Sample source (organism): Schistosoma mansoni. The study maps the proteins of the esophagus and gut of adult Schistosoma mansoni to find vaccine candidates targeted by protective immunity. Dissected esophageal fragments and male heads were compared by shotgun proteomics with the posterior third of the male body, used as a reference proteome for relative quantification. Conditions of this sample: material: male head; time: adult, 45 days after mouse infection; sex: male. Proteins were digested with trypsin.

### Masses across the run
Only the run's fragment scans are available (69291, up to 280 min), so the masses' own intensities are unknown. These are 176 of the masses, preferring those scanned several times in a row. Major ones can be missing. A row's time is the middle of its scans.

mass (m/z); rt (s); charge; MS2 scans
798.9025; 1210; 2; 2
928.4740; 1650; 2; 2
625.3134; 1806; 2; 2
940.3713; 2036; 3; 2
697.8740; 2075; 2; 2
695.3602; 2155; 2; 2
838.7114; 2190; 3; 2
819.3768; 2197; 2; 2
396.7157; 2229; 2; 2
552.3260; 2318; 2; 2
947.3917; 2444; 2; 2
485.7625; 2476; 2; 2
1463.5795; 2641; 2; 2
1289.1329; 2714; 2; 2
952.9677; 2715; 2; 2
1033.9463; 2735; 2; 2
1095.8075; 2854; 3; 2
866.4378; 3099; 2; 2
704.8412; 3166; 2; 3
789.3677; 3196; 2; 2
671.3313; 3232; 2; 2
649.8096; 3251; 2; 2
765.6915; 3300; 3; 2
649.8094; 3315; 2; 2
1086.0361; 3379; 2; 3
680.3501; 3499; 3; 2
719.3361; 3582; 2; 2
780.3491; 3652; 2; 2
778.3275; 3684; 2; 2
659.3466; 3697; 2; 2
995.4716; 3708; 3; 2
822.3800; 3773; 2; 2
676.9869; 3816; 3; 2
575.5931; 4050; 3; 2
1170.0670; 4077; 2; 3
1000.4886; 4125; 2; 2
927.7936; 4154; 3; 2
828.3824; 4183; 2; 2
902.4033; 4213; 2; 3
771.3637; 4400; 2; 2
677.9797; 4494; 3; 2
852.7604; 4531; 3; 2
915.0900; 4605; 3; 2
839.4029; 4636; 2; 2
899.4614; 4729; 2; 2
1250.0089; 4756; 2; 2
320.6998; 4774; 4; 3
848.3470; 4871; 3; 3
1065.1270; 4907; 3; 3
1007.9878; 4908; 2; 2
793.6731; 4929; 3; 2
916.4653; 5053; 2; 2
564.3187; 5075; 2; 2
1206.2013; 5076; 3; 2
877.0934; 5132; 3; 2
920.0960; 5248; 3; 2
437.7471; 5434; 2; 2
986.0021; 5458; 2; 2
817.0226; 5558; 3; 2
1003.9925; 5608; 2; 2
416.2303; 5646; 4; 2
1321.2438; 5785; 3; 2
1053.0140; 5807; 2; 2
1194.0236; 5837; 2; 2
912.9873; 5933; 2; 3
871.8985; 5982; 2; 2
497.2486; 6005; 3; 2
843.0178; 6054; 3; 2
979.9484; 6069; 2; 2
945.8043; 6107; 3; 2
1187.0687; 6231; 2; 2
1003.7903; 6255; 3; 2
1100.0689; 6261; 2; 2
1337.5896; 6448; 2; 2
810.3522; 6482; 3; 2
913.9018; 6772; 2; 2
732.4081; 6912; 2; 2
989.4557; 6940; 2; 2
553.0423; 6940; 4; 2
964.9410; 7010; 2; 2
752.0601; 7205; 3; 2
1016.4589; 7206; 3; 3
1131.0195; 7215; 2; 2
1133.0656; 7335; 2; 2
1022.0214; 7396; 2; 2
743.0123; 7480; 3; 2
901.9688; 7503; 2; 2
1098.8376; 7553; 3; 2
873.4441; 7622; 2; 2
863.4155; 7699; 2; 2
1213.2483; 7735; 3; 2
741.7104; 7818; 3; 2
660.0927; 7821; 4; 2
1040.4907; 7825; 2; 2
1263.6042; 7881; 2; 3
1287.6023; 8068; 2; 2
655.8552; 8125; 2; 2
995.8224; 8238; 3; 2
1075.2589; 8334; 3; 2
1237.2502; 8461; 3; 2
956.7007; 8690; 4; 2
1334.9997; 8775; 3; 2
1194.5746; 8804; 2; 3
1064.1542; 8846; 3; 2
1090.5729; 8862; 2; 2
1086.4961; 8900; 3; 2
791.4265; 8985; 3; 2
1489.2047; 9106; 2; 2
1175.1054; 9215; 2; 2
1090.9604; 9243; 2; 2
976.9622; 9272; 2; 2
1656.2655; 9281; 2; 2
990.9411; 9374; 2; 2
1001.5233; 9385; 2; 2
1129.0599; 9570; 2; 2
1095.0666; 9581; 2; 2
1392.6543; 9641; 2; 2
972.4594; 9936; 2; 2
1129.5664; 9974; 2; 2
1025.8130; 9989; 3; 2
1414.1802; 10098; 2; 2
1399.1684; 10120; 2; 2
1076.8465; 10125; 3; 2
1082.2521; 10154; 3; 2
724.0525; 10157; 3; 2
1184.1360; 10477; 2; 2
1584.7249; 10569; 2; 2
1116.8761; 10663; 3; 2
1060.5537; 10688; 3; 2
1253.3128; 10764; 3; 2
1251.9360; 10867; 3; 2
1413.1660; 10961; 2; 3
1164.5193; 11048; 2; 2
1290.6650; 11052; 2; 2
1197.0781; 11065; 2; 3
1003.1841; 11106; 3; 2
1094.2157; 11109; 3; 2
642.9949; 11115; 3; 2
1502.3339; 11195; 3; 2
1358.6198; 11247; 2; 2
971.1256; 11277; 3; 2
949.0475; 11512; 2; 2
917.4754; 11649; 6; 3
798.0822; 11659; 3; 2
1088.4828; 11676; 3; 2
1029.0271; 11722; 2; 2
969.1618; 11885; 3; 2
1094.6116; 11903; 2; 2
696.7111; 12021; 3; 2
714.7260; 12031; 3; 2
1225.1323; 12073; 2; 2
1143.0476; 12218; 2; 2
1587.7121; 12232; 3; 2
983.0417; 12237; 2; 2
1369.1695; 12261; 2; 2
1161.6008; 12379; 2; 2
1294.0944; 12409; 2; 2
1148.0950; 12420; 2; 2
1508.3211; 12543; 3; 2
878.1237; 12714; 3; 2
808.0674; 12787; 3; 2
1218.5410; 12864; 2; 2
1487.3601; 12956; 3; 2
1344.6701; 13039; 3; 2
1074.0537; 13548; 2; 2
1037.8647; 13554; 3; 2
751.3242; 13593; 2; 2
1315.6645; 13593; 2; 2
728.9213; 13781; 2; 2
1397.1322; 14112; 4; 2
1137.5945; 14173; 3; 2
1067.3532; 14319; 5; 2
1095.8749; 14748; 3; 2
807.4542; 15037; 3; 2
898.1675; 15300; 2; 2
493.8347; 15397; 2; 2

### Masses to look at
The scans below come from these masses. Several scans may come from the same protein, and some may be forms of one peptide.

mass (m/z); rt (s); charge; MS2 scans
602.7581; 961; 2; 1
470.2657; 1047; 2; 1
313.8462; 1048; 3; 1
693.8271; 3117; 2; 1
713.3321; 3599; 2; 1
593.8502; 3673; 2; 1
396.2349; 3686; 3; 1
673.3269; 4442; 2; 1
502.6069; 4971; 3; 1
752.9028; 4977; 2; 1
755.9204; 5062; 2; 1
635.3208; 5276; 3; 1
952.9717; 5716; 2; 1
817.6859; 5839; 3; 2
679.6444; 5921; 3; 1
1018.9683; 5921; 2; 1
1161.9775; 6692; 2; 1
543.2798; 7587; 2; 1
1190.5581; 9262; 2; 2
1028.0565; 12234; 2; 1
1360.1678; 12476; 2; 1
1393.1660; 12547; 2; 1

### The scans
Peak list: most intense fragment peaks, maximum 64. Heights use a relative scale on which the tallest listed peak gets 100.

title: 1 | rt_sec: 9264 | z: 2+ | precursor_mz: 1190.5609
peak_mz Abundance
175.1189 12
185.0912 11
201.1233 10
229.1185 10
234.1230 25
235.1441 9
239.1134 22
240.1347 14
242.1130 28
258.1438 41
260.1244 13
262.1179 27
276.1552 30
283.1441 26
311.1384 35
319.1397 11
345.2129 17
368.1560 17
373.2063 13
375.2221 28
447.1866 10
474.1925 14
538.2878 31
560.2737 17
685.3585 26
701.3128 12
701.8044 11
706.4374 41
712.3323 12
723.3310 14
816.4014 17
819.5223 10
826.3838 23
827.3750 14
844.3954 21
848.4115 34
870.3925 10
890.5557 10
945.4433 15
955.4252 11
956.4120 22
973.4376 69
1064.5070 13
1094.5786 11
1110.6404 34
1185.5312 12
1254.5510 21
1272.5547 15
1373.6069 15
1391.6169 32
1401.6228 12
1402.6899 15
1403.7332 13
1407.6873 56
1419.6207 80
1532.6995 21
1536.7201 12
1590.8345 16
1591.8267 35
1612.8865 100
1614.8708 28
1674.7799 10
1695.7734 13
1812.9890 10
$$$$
Proposed sequence: NFGSSITHEPDSFIYFYVEK (confident)
Matched peaks: 201.1233 internal SI; 229.1185 internal VE; 234.1230 a2; 239.1134 internal TH; 258.1438 y2-H2O; 262.1179 b2; 276.1552 y2; 283.1441 internal YF-CO; 311.1384 internal YF; 319.1397 b3; 368.1560 internal THE; 375.2221 y3; 447.1866 internal PDSF; 538.2878 y4; 560.2737 internal PDSFI; 685.3585 y5; 701.3128 b13-H2O²⁺; 701.8044 b13-NH3²⁺; 723.3310 internal PDSFIY; 816.4014 a8; 826.3838 b8-H2O; 827.3750 b8-NH3; 844.3954 b8; 848.4115 y6; 945.4433 a9; 955.4252 b9-H2O; 956.4120 b9-NH3; 973.4376 b9; 1185.5312 b11; 1254.5510 b12-H2O; 1272.5547 b12; 1391.6169 a13; 1401.6228 b13-H2O; 1407.6873 y11; 1419.6207 b13; 1532.6995 b14; 1536.7201 y12; 1695.7734 b15

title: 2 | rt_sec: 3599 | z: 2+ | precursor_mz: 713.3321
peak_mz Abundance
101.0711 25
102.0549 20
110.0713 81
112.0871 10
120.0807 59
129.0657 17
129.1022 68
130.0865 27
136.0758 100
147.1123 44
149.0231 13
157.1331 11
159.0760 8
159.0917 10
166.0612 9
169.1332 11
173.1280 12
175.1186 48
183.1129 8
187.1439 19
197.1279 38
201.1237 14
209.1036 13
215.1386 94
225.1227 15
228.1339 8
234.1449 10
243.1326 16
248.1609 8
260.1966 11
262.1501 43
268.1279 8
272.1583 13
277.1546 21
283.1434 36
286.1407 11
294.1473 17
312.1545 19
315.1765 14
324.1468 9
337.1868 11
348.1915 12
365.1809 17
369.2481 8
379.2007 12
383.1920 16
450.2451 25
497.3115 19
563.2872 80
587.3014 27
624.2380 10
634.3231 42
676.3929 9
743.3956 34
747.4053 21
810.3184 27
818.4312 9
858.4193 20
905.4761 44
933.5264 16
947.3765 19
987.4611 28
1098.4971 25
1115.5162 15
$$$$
Proposed sequence: YFQEN[Deamidated]GVHGFAR (confident)
Matched peaks: 101.0711 imm(Q); 102.0549 imm(E); 110.0713 imm(H); 112.0871 imm(R-NH3); 120.0807 imm(F); 136.0758 imm(Y); 175.1186 y1; 283.1434 a2; 450.2451 y4; 587.3014 y5; 743.3956 y7; 858.4193 y8; 987.4611 y9; 1098.4971 y10-NH3; 1115.5162 y10

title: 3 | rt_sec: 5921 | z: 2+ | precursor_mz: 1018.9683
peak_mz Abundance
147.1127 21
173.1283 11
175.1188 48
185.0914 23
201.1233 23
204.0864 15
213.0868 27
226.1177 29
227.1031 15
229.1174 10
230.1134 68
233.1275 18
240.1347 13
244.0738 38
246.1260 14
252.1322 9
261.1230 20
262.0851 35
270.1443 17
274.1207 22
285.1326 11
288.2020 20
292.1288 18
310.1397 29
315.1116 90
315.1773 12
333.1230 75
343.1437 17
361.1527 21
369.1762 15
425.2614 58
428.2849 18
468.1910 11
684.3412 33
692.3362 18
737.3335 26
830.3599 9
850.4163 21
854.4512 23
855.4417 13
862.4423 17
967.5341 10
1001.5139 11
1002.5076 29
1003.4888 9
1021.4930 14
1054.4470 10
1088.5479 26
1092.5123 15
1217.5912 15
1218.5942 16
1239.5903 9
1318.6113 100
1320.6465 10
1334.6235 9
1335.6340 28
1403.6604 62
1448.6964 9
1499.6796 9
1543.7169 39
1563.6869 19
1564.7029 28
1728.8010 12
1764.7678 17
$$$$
Proposed sequence: LC[Carbamidomethyl]SLC[Carbamidomethyl]GEESFGIGSDHIR (fairly confident)
Matched peaks: 175.1188 y1; 246.1260 a2; 274.1207 b2; 288.2020 y2; 292.1288 internal SFG; 343.1437 b3-H2O; 361.1527 b3; 425.2614 y3; 684.3412 y6; 854.4512 y8; 1001.5139 y9; 1088.5479 y10; 1217.5912 y11; 1218.5942 y11 13C; 1403.6604 y13; 1563.6869 y14; 1564.7029 y14 13C

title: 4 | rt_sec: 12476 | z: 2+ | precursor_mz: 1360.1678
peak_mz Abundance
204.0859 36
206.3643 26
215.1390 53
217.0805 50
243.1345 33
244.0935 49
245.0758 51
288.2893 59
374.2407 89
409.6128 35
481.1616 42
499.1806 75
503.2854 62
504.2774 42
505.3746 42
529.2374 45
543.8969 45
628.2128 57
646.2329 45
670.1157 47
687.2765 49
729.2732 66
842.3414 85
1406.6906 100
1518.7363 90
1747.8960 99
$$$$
Proposed sequence: no peptide assigned

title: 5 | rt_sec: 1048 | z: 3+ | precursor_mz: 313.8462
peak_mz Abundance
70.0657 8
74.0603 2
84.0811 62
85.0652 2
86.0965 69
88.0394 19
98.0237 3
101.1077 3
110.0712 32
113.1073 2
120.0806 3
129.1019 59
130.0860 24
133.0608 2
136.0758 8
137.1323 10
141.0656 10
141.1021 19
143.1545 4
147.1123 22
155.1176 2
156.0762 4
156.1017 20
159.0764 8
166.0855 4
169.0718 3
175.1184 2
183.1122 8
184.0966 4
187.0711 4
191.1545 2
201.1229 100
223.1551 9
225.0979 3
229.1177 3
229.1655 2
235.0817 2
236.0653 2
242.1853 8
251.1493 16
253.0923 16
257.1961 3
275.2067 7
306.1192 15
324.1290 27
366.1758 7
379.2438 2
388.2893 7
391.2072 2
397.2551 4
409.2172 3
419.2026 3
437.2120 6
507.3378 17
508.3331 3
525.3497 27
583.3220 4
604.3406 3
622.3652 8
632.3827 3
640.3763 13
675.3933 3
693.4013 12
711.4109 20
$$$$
Proposed sequence: DIADHLKK (confident)
Matched peaks: 74.0603 y1²⁺; 84.0811 imm(K-NH3); 86.0965 imm(L/I); 88.0394 a1; 101.1077 imm(K); 110.0712 imm(H); 129.1019 y1-H2O; 130.0860 y1-NH3; 147.1123 y1; 159.0764 internal AD-CO; 187.0711 internal AD; 201.1229 a2; 223.1551 internal HL-CO; 225.0979 internal DH-CO; 229.1177 b2; 242.1853 internal LK; 251.1493 internal HL; 253.0923 internal DH; 257.1961 y2-H2O; 275.2067 y2; 324.1290 internal ADH; 366.1758 internal DHL; 379.2438 internal HLK; 388.2893 y3; 437.2120 internal IADH; 507.3378 y4-H2O; 525.3497 y4; 622.3652 y5-H2O; 640.3763 y5; 693.4013 y6-H2O; 711.4109 y6

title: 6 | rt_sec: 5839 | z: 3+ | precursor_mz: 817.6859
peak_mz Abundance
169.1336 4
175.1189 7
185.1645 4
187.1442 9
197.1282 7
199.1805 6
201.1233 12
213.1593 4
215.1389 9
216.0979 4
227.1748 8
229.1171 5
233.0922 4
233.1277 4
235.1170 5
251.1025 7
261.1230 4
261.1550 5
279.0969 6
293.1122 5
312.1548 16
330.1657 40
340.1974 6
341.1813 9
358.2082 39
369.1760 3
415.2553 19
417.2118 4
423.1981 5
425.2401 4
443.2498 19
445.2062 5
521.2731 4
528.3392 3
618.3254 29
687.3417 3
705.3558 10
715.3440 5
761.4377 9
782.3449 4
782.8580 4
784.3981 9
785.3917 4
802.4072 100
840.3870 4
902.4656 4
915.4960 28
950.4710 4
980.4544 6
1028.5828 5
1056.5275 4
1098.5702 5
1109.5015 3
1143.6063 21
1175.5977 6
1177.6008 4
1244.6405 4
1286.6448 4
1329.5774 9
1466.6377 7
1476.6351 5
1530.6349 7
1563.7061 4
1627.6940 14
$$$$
Proposed sequence: YDYENC[Carbamidomethyl]ESSQGDEIMNQLKK (tentative)
Matched peaks: 251.1025 a2; 279.0969 b2; 687.3417 y12-NH3²⁺; 761.4377 y6; 1175.5977 y10; 1286.6448 y11-NH3

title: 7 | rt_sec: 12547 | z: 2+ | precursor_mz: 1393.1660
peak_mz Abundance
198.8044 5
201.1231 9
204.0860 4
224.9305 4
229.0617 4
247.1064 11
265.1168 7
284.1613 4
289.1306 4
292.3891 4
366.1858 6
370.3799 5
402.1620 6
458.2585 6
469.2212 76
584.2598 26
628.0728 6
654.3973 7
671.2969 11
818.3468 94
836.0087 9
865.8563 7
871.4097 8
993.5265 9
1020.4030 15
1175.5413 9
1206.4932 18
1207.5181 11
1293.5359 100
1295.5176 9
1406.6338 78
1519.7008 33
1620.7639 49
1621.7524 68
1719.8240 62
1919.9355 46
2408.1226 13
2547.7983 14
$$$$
Proposed sequence: YTLSN[Deamidated]GQTSIVTIISSVSDYADYMR (fairly confident)
Matched peaks: 201.1231 internal LS; 247.1064 b2-H2O; 265.1168 b2; 289.1306 y2-NH3; 402.1620 internal N[Deamidated]GQT; 469.2212 y3; 818.3468 y6; 1020.4030 y8; 1206.4932 y10; 1293.5359 y11; 1406.6338 y12; 1519.7008 y13; 1620.7639 y14; 1719.8240 y15; 1919.9355 y17; 2408.1226 y22

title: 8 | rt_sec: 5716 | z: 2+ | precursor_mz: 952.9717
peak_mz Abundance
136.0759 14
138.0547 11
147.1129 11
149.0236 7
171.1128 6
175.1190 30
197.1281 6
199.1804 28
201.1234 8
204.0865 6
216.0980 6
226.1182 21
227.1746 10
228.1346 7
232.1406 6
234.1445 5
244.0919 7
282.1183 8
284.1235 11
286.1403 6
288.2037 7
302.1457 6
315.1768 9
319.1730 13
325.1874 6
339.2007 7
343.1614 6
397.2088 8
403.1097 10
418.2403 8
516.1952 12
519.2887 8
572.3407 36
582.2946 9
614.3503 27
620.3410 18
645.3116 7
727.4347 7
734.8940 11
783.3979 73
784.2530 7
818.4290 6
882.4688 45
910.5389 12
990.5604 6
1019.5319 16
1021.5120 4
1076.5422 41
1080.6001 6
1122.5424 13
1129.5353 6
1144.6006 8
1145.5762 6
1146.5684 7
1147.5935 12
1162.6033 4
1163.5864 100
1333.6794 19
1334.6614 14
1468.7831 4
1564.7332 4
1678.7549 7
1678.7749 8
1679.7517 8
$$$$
Proposed sequence: LIDDN[Deamidated]GISGHVYTTVSGR (fairly confident)
Matched peaks: 136.0759 imm(Y); 171.1128 internal GI; 175.1190 y1; 199.1804 a2; 201.1234 internal IS; 227.1746 b2; 232.1406 y2; 282.1183 internal SGH; 286.1403 internal N[Deamidated]GI; 302.1457 y3-NH3; 319.1730 y3; 403.1097 internal DDN[Deamidated]G; 418.2403 y4; 519.2887 y5; 582.2946 y11²⁺; 620.3410 y6; 783.3979 y7; 882.4688 y8; 1019.5319 y9; 1076.5422 y10; 1122.5424 b11; 1145.5762 y11-H2O; 1146.5684 y11-NH3; 1163.5864 y11; 1333.6794 y13; 1678.7749 y16

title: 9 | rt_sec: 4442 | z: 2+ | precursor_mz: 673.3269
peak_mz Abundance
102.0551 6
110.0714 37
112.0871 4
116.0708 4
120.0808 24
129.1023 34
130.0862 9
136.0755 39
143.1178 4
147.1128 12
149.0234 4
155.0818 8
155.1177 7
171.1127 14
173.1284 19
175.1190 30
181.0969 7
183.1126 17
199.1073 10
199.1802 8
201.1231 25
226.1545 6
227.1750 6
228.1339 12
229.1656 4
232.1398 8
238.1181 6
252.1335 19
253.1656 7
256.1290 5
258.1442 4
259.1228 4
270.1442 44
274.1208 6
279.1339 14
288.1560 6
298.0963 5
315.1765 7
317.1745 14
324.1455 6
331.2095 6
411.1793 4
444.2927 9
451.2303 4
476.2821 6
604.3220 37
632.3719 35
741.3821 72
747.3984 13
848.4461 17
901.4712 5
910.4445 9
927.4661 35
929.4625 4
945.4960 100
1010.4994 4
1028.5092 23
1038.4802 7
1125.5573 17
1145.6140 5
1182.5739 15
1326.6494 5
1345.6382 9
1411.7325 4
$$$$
Proposed sequence: YGPTWHC[Carbamidomethyl]IVGR (confident)
Matched peaks: 110.0714 imm(H); 112.0871 imm(R-NH3); 136.0755 imm(Y); 175.1190 y1; 232.1398 y2; 238.1181 internal GPT-H2O; 256.1290 internal GPT; 331.2095 y3; 411.1793 internal HC[Carbamidomethyl]I; 444.2927 y4; 604.3220 y5; 741.3821 y6; 910.4445 y7-NH3; 927.4661 y7; 1010.4994 y8-H2O; 1028.5092 y8; 1125.5573 y9; 1182.5739 y10; 1345.6382 parent

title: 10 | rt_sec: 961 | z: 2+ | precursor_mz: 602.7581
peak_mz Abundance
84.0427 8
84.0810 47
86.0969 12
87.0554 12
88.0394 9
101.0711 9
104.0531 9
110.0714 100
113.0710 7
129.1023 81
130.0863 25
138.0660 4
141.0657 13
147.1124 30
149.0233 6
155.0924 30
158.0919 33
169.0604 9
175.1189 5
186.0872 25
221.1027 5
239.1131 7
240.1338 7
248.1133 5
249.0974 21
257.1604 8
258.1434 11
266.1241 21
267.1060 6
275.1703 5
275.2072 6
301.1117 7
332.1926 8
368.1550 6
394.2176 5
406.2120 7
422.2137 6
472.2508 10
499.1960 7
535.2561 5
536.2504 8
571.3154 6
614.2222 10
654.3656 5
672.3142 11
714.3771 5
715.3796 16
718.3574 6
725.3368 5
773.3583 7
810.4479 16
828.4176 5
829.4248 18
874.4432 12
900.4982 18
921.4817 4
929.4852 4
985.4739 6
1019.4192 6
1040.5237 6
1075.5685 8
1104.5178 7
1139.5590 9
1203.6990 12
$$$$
Proposed sequence: NADMTHEMQK (confident)
Matched peaks: 84.0427 imm(E-H2O); 84.0810 imm(K-NH3); 87.0554 a1; 88.0394 imm(D); 101.0711 imm(Q); 104.0531 imm(M); 110.0714 imm(H); 129.1023 y1-H2O; 130.0863 y1-NH3; 147.1124 y1; 158.0919 a2; 169.0604 b2-NH3; 186.0872 b2; 257.1604 y2-H2O; 258.1434 y2-NH3; 275.1703 y2; 301.1117 b3; 368.1550 internal THE; 406.2120 y3; 499.1960 internal MTHE; 535.2561 y4; 672.3142 y5; 773.3583 y6; 1019.4192 y8

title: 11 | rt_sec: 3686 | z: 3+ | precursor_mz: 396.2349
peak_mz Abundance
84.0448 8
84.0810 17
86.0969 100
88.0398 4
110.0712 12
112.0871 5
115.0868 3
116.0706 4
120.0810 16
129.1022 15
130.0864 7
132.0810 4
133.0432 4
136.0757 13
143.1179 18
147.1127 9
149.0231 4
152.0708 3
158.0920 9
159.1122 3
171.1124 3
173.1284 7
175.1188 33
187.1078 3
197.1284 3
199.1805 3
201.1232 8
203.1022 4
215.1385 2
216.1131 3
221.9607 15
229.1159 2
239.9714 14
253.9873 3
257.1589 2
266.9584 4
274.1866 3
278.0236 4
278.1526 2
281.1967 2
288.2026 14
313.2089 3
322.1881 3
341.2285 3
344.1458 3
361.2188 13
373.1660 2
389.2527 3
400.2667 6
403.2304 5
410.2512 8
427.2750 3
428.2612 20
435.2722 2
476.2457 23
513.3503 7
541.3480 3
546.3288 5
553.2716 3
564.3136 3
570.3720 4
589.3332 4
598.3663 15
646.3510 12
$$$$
Proposed sequence: RALSIGIDSVR (confident)
Matched peaks: 86.0969 imm(L/I); 88.0398 imm(D); 112.0871 imm(R-NH3); 143.1179 internal IG-CO; 158.0920 y1-NH3; 159.1122 internal SV-CO; 171.1124 internal IG; 173.1284 internal LS-CO; 175.1188 y1; 187.1078 internal SV; 201.1232 internal LS; 229.1159 internal ID; 257.1589 y2-NH3; 274.1866 y2; 341.2285 b3; 361.2188 y3; 400.2667 a4; 410.2512 b4-H2O; 428.2612 b4; 476.2457 y4; 513.3503 a5; 541.3480 b5; 570.3720 a6; 589.3332 y5; 598.3663 b6; 646.3510 y6

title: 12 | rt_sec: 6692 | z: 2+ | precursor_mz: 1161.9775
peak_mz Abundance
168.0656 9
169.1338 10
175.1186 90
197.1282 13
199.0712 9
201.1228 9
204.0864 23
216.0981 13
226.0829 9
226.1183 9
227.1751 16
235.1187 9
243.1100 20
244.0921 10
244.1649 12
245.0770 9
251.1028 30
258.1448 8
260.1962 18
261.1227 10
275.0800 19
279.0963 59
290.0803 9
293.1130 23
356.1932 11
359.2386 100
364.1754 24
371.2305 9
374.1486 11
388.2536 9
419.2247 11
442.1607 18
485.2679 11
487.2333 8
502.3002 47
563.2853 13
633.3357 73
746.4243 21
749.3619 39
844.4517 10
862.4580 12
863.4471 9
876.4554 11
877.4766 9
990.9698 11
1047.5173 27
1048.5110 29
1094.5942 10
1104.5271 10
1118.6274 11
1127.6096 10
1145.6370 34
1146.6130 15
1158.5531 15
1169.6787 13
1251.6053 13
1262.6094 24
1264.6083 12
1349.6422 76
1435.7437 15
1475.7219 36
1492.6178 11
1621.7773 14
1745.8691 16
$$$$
Proposed sequence: YDYENC[Carbamidomethyl]ESSQGDEIMNQLK (confident)
Matched peaks: 251.1028 a2; 260.1962 y2; 279.0963 b2; 356.1932 internal NQL; 371.2305 y3-NH3; 374.1486 internal MNQ; 388.2536 y3; 442.1607 b3; 485.2679 y4-NH3; 487.2333 internal IMNQ; 502.3002 y4; 633.3357 y5; 746.4243 y6; 1047.5173 y9; 1158.5531 y10-NH3; 1262.6094 y11; 1349.6422 y12

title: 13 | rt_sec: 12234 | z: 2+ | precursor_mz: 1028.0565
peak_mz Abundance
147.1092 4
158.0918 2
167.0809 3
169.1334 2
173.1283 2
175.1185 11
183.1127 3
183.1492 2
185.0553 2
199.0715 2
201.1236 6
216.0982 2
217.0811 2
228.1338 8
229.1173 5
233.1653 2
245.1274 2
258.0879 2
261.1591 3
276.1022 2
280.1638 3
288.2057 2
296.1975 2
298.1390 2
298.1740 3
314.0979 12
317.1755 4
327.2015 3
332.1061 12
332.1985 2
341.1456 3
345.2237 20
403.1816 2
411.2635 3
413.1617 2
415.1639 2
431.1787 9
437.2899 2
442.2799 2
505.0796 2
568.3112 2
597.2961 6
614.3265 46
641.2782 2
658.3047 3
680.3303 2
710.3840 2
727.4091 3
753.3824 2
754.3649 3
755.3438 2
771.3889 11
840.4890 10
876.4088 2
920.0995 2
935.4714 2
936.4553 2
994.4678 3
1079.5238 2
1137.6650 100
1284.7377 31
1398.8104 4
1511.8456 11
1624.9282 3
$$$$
Proposed sequence: DSEVLNLFPSILIPGDAVR (confident)
Matched peaks: 158.0918 y1-NH3; 173.1283 internal SI-CO; 175.1185 y1; 183.1127 internal SI-H2O; 185.0553 b2-H2O; 199.0715 internal SE-H2O; 201.1236 internal SI; 217.0811 internal SE; 228.1338 internal LN; 229.1173 internal EV; 233.1653 internal LF-CO; 245.1274 internal FP; 261.1591 internal LF; 280.1638 internal PSI-H2O; 298.1740 internal PSI; 314.0979 b3-H2O; 327.2015 internal VLN; 332.1061 b3; 341.1456 internal PGDA; 345.2237 y3; 403.1816 a4; 413.1617 b4-H2O; 431.1787 b4; 597.2961 y6-NH3; 614.3265 y6; 641.2782 b6-NH3; 658.3047 b6; 710.3840 y7-NH3; 727.4091 y7; 753.3824 b7-H2O; 754.3649 b7-NH3; 771.3889 b7; 840.4890 y8; 1137.6650 y11; 1284.7377 y12; 1511.8456 y14; 1624.9282 y15

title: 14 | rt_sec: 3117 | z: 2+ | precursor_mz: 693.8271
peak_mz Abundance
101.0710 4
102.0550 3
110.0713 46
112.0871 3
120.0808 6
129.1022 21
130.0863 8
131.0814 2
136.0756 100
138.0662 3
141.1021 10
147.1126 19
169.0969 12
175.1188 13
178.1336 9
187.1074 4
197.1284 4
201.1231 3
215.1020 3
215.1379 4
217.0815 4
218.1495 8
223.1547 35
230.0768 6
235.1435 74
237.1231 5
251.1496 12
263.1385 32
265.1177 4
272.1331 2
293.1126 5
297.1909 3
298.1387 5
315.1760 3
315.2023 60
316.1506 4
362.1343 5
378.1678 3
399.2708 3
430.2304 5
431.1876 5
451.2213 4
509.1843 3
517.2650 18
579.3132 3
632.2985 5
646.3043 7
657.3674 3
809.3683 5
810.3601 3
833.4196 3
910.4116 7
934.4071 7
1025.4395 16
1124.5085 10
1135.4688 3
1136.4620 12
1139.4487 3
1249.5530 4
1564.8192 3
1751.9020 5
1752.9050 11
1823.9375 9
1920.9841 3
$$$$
Proposed sequence: VYVDTYESDPAK (confident)
Matched peaks: 102.0550 imm(E); 129.1022 y1-H2O; 130.0863 y1-NH3; 136.0756 imm(Y); 141.1021 internal PA-CO; 147.1126 y1; 169.0969 internal PA; 187.1074 internal VD-CO; 201.1231 y2-NH3; 215.1020 internal VD; 217.0815 internal DT; 218.1495 y2; 235.1435 a2; 237.1231 internal TY-CO; 263.1385 b2; 265.1177 internal TY; 293.1126 internal YE; 297.1909 y3-H2O; 298.1387 internal VDT-H2O; 315.2023 y3; 316.1506 internal VDT; 378.1678 internal YVD; 430.2304 y4; 509.1843 internal DTYE; 517.2650 y5; 646.3043 y6; 809.3683 y7; 910.4116 y8; 1025.4395 y9; 1124.5085 y10

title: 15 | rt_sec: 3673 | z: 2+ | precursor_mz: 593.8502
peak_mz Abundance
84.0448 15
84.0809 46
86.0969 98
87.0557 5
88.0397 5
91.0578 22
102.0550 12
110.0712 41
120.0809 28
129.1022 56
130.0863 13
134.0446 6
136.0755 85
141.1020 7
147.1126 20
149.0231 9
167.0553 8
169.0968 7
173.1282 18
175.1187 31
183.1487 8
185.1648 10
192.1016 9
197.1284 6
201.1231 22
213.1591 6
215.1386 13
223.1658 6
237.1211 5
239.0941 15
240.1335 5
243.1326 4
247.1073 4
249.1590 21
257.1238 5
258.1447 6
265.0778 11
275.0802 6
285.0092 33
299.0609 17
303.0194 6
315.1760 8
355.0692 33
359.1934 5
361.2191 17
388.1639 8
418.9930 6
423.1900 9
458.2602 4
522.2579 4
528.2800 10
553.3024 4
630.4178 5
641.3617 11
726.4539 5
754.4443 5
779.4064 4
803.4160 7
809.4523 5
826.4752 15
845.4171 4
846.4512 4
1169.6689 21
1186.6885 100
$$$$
Proposed sequence: RALSIGIDSVR (fairly confident)
Matched peaks: 86.0969 imm(L/I); 88.0397 imm(D); 175.1187 y1; 361.2191 y3; 809.4523 b8-NH3; 826.4752 b8; 846.4512 y8; 1186.6885 parent

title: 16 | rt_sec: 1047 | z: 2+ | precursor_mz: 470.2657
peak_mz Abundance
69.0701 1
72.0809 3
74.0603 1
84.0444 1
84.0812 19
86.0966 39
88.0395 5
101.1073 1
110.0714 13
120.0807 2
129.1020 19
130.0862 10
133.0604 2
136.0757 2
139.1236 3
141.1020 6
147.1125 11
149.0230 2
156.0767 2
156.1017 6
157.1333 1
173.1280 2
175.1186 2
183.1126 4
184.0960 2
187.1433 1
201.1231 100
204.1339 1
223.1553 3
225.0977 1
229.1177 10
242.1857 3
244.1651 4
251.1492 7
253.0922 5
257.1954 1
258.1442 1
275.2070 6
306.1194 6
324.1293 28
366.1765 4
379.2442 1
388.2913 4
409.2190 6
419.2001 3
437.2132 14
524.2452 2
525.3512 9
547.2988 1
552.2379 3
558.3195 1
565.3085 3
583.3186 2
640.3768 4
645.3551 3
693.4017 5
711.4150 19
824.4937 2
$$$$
Same neutral mass as scan 5, in a different charge state and at about the same time. The peaks in common include scan 5's b2, y1, y2, y3, y4, y5 and y6.
Proposed sequence: DIADHLKK (confident)
Matched peaks: 84.0812 imm(K-NH3); 86.0966 imm(L/I); 88.0395 a1; 101.1073 imm(K); 110.0714 imm(H); 129.1020 y1-H2O; 130.0862 y1-NH3; 147.1125 y1; 201.1231 a2; 223.1553 internal HL-CO; 225.0977 internal DH-CO; 229.1177 b2; 242.1857 internal LK; 251.1492 internal HL; 253.0922 internal DH; 257.1954 y2-H2O; 275.2070 y2; 324.1293 internal ADH; 366.1765 internal DHL; 379.2442 internal HLK; 388.2913 y3; 437.2132 internal IADH; 524.2452 a5; 525.3512 y4; 552.2379 b5; 640.3768 y5; 693.4017 y6-H2O; 711.4150 y6; 824.4937 y7

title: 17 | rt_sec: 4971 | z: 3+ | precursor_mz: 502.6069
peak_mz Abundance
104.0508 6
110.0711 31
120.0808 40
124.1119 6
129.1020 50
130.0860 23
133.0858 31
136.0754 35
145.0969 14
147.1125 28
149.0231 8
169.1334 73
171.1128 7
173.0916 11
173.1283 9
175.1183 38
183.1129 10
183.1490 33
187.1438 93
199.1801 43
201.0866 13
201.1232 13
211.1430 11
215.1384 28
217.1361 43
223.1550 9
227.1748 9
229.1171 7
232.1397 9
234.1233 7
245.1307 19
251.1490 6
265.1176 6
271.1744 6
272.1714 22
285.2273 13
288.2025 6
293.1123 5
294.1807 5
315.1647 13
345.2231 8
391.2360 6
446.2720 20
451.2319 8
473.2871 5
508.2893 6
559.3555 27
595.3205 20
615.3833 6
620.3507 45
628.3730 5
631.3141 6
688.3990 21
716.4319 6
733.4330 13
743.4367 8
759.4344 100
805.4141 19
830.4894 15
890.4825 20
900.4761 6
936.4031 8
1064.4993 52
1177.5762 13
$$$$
Proposed sequence: TLLIGSDEREPFK as its M+1 isotope (confident)
Matched peaks: 120.0808 imm(F); 129.1020 y1-H2O; 130.0860 y1-NH3; 147.1125 y1; 187.1438 a2; 215.1384 b2; 294.1807 y2; 391.2360 y3; 805.4141 y6; 1064.4993 y9; 1177.5762 y10

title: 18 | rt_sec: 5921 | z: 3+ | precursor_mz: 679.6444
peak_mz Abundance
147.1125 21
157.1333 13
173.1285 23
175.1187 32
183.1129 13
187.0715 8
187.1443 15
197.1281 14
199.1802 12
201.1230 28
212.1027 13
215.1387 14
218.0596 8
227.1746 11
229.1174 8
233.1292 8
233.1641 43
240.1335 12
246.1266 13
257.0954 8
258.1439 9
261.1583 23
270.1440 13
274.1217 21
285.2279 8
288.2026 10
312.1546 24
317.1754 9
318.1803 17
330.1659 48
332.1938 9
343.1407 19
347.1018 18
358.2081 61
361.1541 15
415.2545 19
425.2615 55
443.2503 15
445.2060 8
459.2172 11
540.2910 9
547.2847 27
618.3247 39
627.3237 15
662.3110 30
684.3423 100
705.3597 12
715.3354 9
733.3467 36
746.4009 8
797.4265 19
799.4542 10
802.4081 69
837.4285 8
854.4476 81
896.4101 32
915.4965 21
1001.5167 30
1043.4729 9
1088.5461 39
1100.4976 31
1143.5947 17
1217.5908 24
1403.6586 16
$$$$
Same neutral mass as scan 3, in a different charge state and at about the same time. The peaks in common include that scan's y2, y3, y6, y8, y9, y10, y11 and y13.
Proposed sequence: LC[Carbamidomethyl]SLC[Carbamidomethyl]GEESFGIGSDHIR (confident)
Matched peaks: 175.1187 y1; 240.1335 internal IGS-H2O; 246.1266 a2; 258.1439 internal IGS; 274.1217 b2; 288.2026 y2; 318.1803 internal FGI; 343.1407 b3-H2O; 347.1018 internal C[Carbamidomethyl]GE; 361.1541 b3; 425.2615 y3; 540.2910 y4; 627.3237 y5; 684.3423 y6; 797.4265 y7; 837.4285 y8-NH3; 854.4476 y8; 1001.5167 y9; 1088.5461 y10; 1217.5908 y11; 1403.6586 y13

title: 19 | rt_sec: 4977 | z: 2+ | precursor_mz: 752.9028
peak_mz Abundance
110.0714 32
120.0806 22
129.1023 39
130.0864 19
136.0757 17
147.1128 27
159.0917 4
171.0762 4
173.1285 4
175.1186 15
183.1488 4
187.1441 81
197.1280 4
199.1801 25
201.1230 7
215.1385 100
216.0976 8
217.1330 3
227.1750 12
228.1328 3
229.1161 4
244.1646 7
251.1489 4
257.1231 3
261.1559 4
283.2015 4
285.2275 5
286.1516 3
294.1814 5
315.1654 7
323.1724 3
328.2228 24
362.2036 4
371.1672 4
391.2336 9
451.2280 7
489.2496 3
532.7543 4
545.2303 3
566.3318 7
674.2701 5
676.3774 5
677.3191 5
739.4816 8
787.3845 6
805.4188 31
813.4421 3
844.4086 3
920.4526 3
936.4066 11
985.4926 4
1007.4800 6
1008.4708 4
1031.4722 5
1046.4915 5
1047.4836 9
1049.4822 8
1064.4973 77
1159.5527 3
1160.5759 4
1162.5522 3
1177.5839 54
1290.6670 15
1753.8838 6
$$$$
Proposed sequence: TLLIGSDEREPFK (confident)
Matched peaks: 120.0806 imm(F); 129.1023 y1-H2O; 130.0864 y1-NH3; 147.1128 y1; 187.1441 a2; 197.1280 b2-H2O; 199.1801 internal LL-CO; 215.1385 b2; 227.1750 internal LL; 286.1516 internal ER; 294.1814 y2; 328.2228 b3; 391.2336 y3; 532.7543 y9²⁺; 676.3774 y5; 805.4188 y6; 920.4526 y7; 1007.4800 y8; 1046.4915 y9-H2O; 1064.4973 y9; 1177.5839 y10; 1290.6670 y11

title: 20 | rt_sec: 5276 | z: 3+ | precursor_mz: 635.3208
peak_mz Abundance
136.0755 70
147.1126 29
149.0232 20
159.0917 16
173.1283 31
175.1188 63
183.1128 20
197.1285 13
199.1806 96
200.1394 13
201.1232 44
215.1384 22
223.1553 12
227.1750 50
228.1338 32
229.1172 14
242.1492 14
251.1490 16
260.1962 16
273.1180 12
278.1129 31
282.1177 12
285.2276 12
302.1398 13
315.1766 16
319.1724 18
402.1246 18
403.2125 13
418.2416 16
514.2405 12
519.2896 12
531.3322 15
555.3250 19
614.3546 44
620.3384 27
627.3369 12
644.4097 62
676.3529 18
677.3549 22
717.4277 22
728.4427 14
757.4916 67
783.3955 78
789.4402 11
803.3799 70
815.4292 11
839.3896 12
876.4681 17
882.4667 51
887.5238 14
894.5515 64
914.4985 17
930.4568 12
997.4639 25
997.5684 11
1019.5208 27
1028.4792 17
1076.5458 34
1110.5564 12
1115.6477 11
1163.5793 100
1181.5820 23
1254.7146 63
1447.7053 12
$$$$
Relative to scan 8, the neutral mass is about 0.99 Da lighter. Shared peaks include that scan's y4, y5, y6, y7, y8, y9, y10 and y11.
Proposed sequence: LIDDNGISGHVYTTVSGR (confident)
Matched peaks: 136.0755 imm(Y); 175.1188 y1; 199.1806 a2; 227.1750 b2; 282.1177 internal SGH; 319.1724 y3; 402.1246 internal DDNG; 418.2416 y4; 519.2896 y5; 620.3384 y6; 783.3955 y7; 839.3896 y16²⁺; 882.4667 y8; 1019.5208 y9; 1076.5458 y10; 1163.5793 y11; 1447.7053 y14

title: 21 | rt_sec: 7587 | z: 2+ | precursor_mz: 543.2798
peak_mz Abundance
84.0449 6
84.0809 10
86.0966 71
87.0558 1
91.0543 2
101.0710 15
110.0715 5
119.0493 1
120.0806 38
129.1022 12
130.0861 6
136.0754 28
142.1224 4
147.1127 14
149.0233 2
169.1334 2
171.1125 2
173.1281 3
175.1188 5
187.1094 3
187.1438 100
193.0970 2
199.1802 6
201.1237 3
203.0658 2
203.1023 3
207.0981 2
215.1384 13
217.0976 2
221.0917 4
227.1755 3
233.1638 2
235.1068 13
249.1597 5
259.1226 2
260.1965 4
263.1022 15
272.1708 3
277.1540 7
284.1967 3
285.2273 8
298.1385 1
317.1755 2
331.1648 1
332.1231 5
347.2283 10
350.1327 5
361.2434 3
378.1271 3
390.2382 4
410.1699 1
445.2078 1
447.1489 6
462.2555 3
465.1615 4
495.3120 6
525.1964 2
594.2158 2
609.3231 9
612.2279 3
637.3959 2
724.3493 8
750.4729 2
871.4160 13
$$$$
Proposed sequence: TLFDFDSIK (confident)
Matched peaks: 84.0809 imm(K-NH3); 86.0966 imm(L/I); 120.0806 imm(F); 129.1022 y1-H2O; 130.0861 y1-NH3; 147.1127 y1; 173.1281 internal SI-CO; 187.1438 a2; 201.1237 internal SI; 203.0658 internal DS; 215.1384 b2; 235.1068 internal FD-CO; 260.1965 y2; 263.1022 internal FD; 332.1231 internal FDS-H2O; 347.2283 y3; 350.1327 internal FDS; 378.1271 internal DFD; 410.1699 internal FDF; 462.2555 y4; 465.1615 internal DFDS; 525.1964 internal FDFD; 609.3231 y5; 724.3493 y6; 871.4160 y7

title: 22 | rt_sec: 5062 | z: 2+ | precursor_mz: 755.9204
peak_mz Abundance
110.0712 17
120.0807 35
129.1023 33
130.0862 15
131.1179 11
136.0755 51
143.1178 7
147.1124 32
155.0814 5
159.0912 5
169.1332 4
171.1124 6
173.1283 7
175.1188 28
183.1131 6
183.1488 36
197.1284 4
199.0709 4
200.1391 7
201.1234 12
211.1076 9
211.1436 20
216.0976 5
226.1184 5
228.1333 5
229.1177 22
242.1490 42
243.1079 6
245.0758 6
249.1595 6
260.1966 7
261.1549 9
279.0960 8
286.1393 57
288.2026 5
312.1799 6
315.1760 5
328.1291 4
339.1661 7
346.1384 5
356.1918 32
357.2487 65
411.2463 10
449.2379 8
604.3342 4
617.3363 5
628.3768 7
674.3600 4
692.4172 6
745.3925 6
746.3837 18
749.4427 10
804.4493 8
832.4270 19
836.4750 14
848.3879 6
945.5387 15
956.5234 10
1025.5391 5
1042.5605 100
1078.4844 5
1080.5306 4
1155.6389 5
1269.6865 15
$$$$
Proposed sequence: LQNLPISANASNIR (confident)
Matched peaks: 175.1188 y1; 242.1490 b2; 288.2026 y2; 339.1661 b3-NH3; 356.1918 b3; 674.3600 y6; 745.3925 y7; 832.4270 y8; 1025.5391 y10-NH3; 1042.5605 y10; 1155.6389 y11; 1269.6865 y12

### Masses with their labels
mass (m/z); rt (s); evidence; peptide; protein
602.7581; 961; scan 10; NADMTHEMQK; Dynein light chain (A0A5K4F6V1)
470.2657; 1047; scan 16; DIADHLKK; Dynein light chain (A0A5K4F6V1)
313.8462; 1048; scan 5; DIADHLKK; Dynein light chain (A0A5K4F6V1)
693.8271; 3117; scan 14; VYVDTYESDPAK; phosphoglucomutase (alpha-D-glucose-1,6-bisphosphate-dependent) (A0A5K4FE41)
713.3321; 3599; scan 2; YFQEN[Deamidated]GVHGFAR; phosphoglucomutase (alpha-D-glucose-1,6-bisphosphate-dependent) (A0A5K4FE41)
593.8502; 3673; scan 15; RALSIGIDSVR; Dynein light chain (A0A5K4F6V1)
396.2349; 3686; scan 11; RALSIGIDSVR; Dynein light chain (A0A5K4F6V1)
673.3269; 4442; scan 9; YGPTWHC[Carbamidomethyl]IVGR; Dynein light chain (A0A5K4F6V1)
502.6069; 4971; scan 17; TLLIGSDEREPFK as its M+1 isotope; phosphoglucomutase (alpha-D-glucose-1,6-bisphosphate-dependent) (A0A5K4FE41)
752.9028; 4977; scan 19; TLLIGSDEREPFK; phosphoglucomutase (alpha-D-glucose-1,6-bisphosphate-dependent) (A0A5K4FE41)
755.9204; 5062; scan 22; LQNLPISANASNIR; Rna-binding protein 12 (Sh3/ww domain anchor protein in the nucleus) (Swan), putative (G4LZ44)
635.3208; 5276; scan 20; LIDDNGISGHVYTTVSGR; phosphoglucomutase (alpha-D-glucose-1,6-bisphosphate-dependent) (A0A5K4FE41)
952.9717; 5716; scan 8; LIDDN[Deamidated]GISGHVYTTVSGR; phosphoglucomutase (alpha-D-glucose-1,6-bisphosphate-dependent) (A0A5K4FE41)
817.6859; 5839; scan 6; YDYENC[Carbamidomethyl]ESSQGDEIMNQLKK (uncertain); phosphoglucomutase (alpha-D-glucose-1,6-bisphosphate-dependent) (A0A5K4FE41), if the peptide is right
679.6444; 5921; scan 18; LC[Carbamidomethyl]SLC[Carbamidomethyl]GEESFGIGSDHIR; phosphoglucomutase (alpha-D-glucose-1,6-bisphosphate-dependent) (A0A5K4FE41)
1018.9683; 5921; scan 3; LC[Carbamidomethyl]SLC[Carbamidomethyl]GEESFGIGSDHIR; phosphoglucomutase (alpha-D-glucose-1,6-bisphosphate-dependent) (A0A5K4FE41)
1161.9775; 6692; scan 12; YDYENC[Carbamidomethyl]ESSQGDEIMNQLK; phosphoglucomutase (alpha-D-glucose-1,6-bisphosphate-dependent) (A0A5K4FE41)
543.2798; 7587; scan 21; TLFDFDSIK; phosphoglucomutase (alpha-D-glucose-1,6-bisphosphate-dependent) (A0A5K4FE41)
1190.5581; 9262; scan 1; NFGSSITHEPDSFIYFYVEK; Dynein light chain (A0A5K4F6V1)
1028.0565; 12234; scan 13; DSEVLNLFPSILIPGDAVR; Rna-binding protein 12 (Sh3/ww domain anchor protein in the nucleus) (Swan), putative (G4LZ44)
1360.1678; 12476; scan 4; unknown; -
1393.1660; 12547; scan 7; YTLSN[Deamidated]GQTSIVTIISSVSDYADYMR; phosphoglucomutase (alpha-D-glucose-1,6-bisphosphate-dependent) (A0A5K4FE41)

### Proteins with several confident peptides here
- Scans 1, 5, 9, 10, 11, 15 and 16: 5 peptides of Dynein light chain (A0A5K4F6V1). These scans cover residues 13-33, 40-47 and 53-83 of its 92 residues.
- Scans 2, 3, 7, 8, 12, 14, 17, 18, 19, 20 and 21: 8 peptides of phosphoglucomutase (alpha-D-glucose-1,6-bisphosphate-dependent) (A0A5K4FE41). These scans cover residues 376-422, 526-537, 574-591, 637-655, 657-674 and 726-737 of its 772 residues. Scan 6 may belong here too.
- Scans 13 and 22: 2 peptides of Rna-binding protein 12 (Sh3/ww domain anchor protein in the nucleus) (Swan), putative (G4LZ44). These scans cover residues 7-20 and 659-677 of its 923 residues.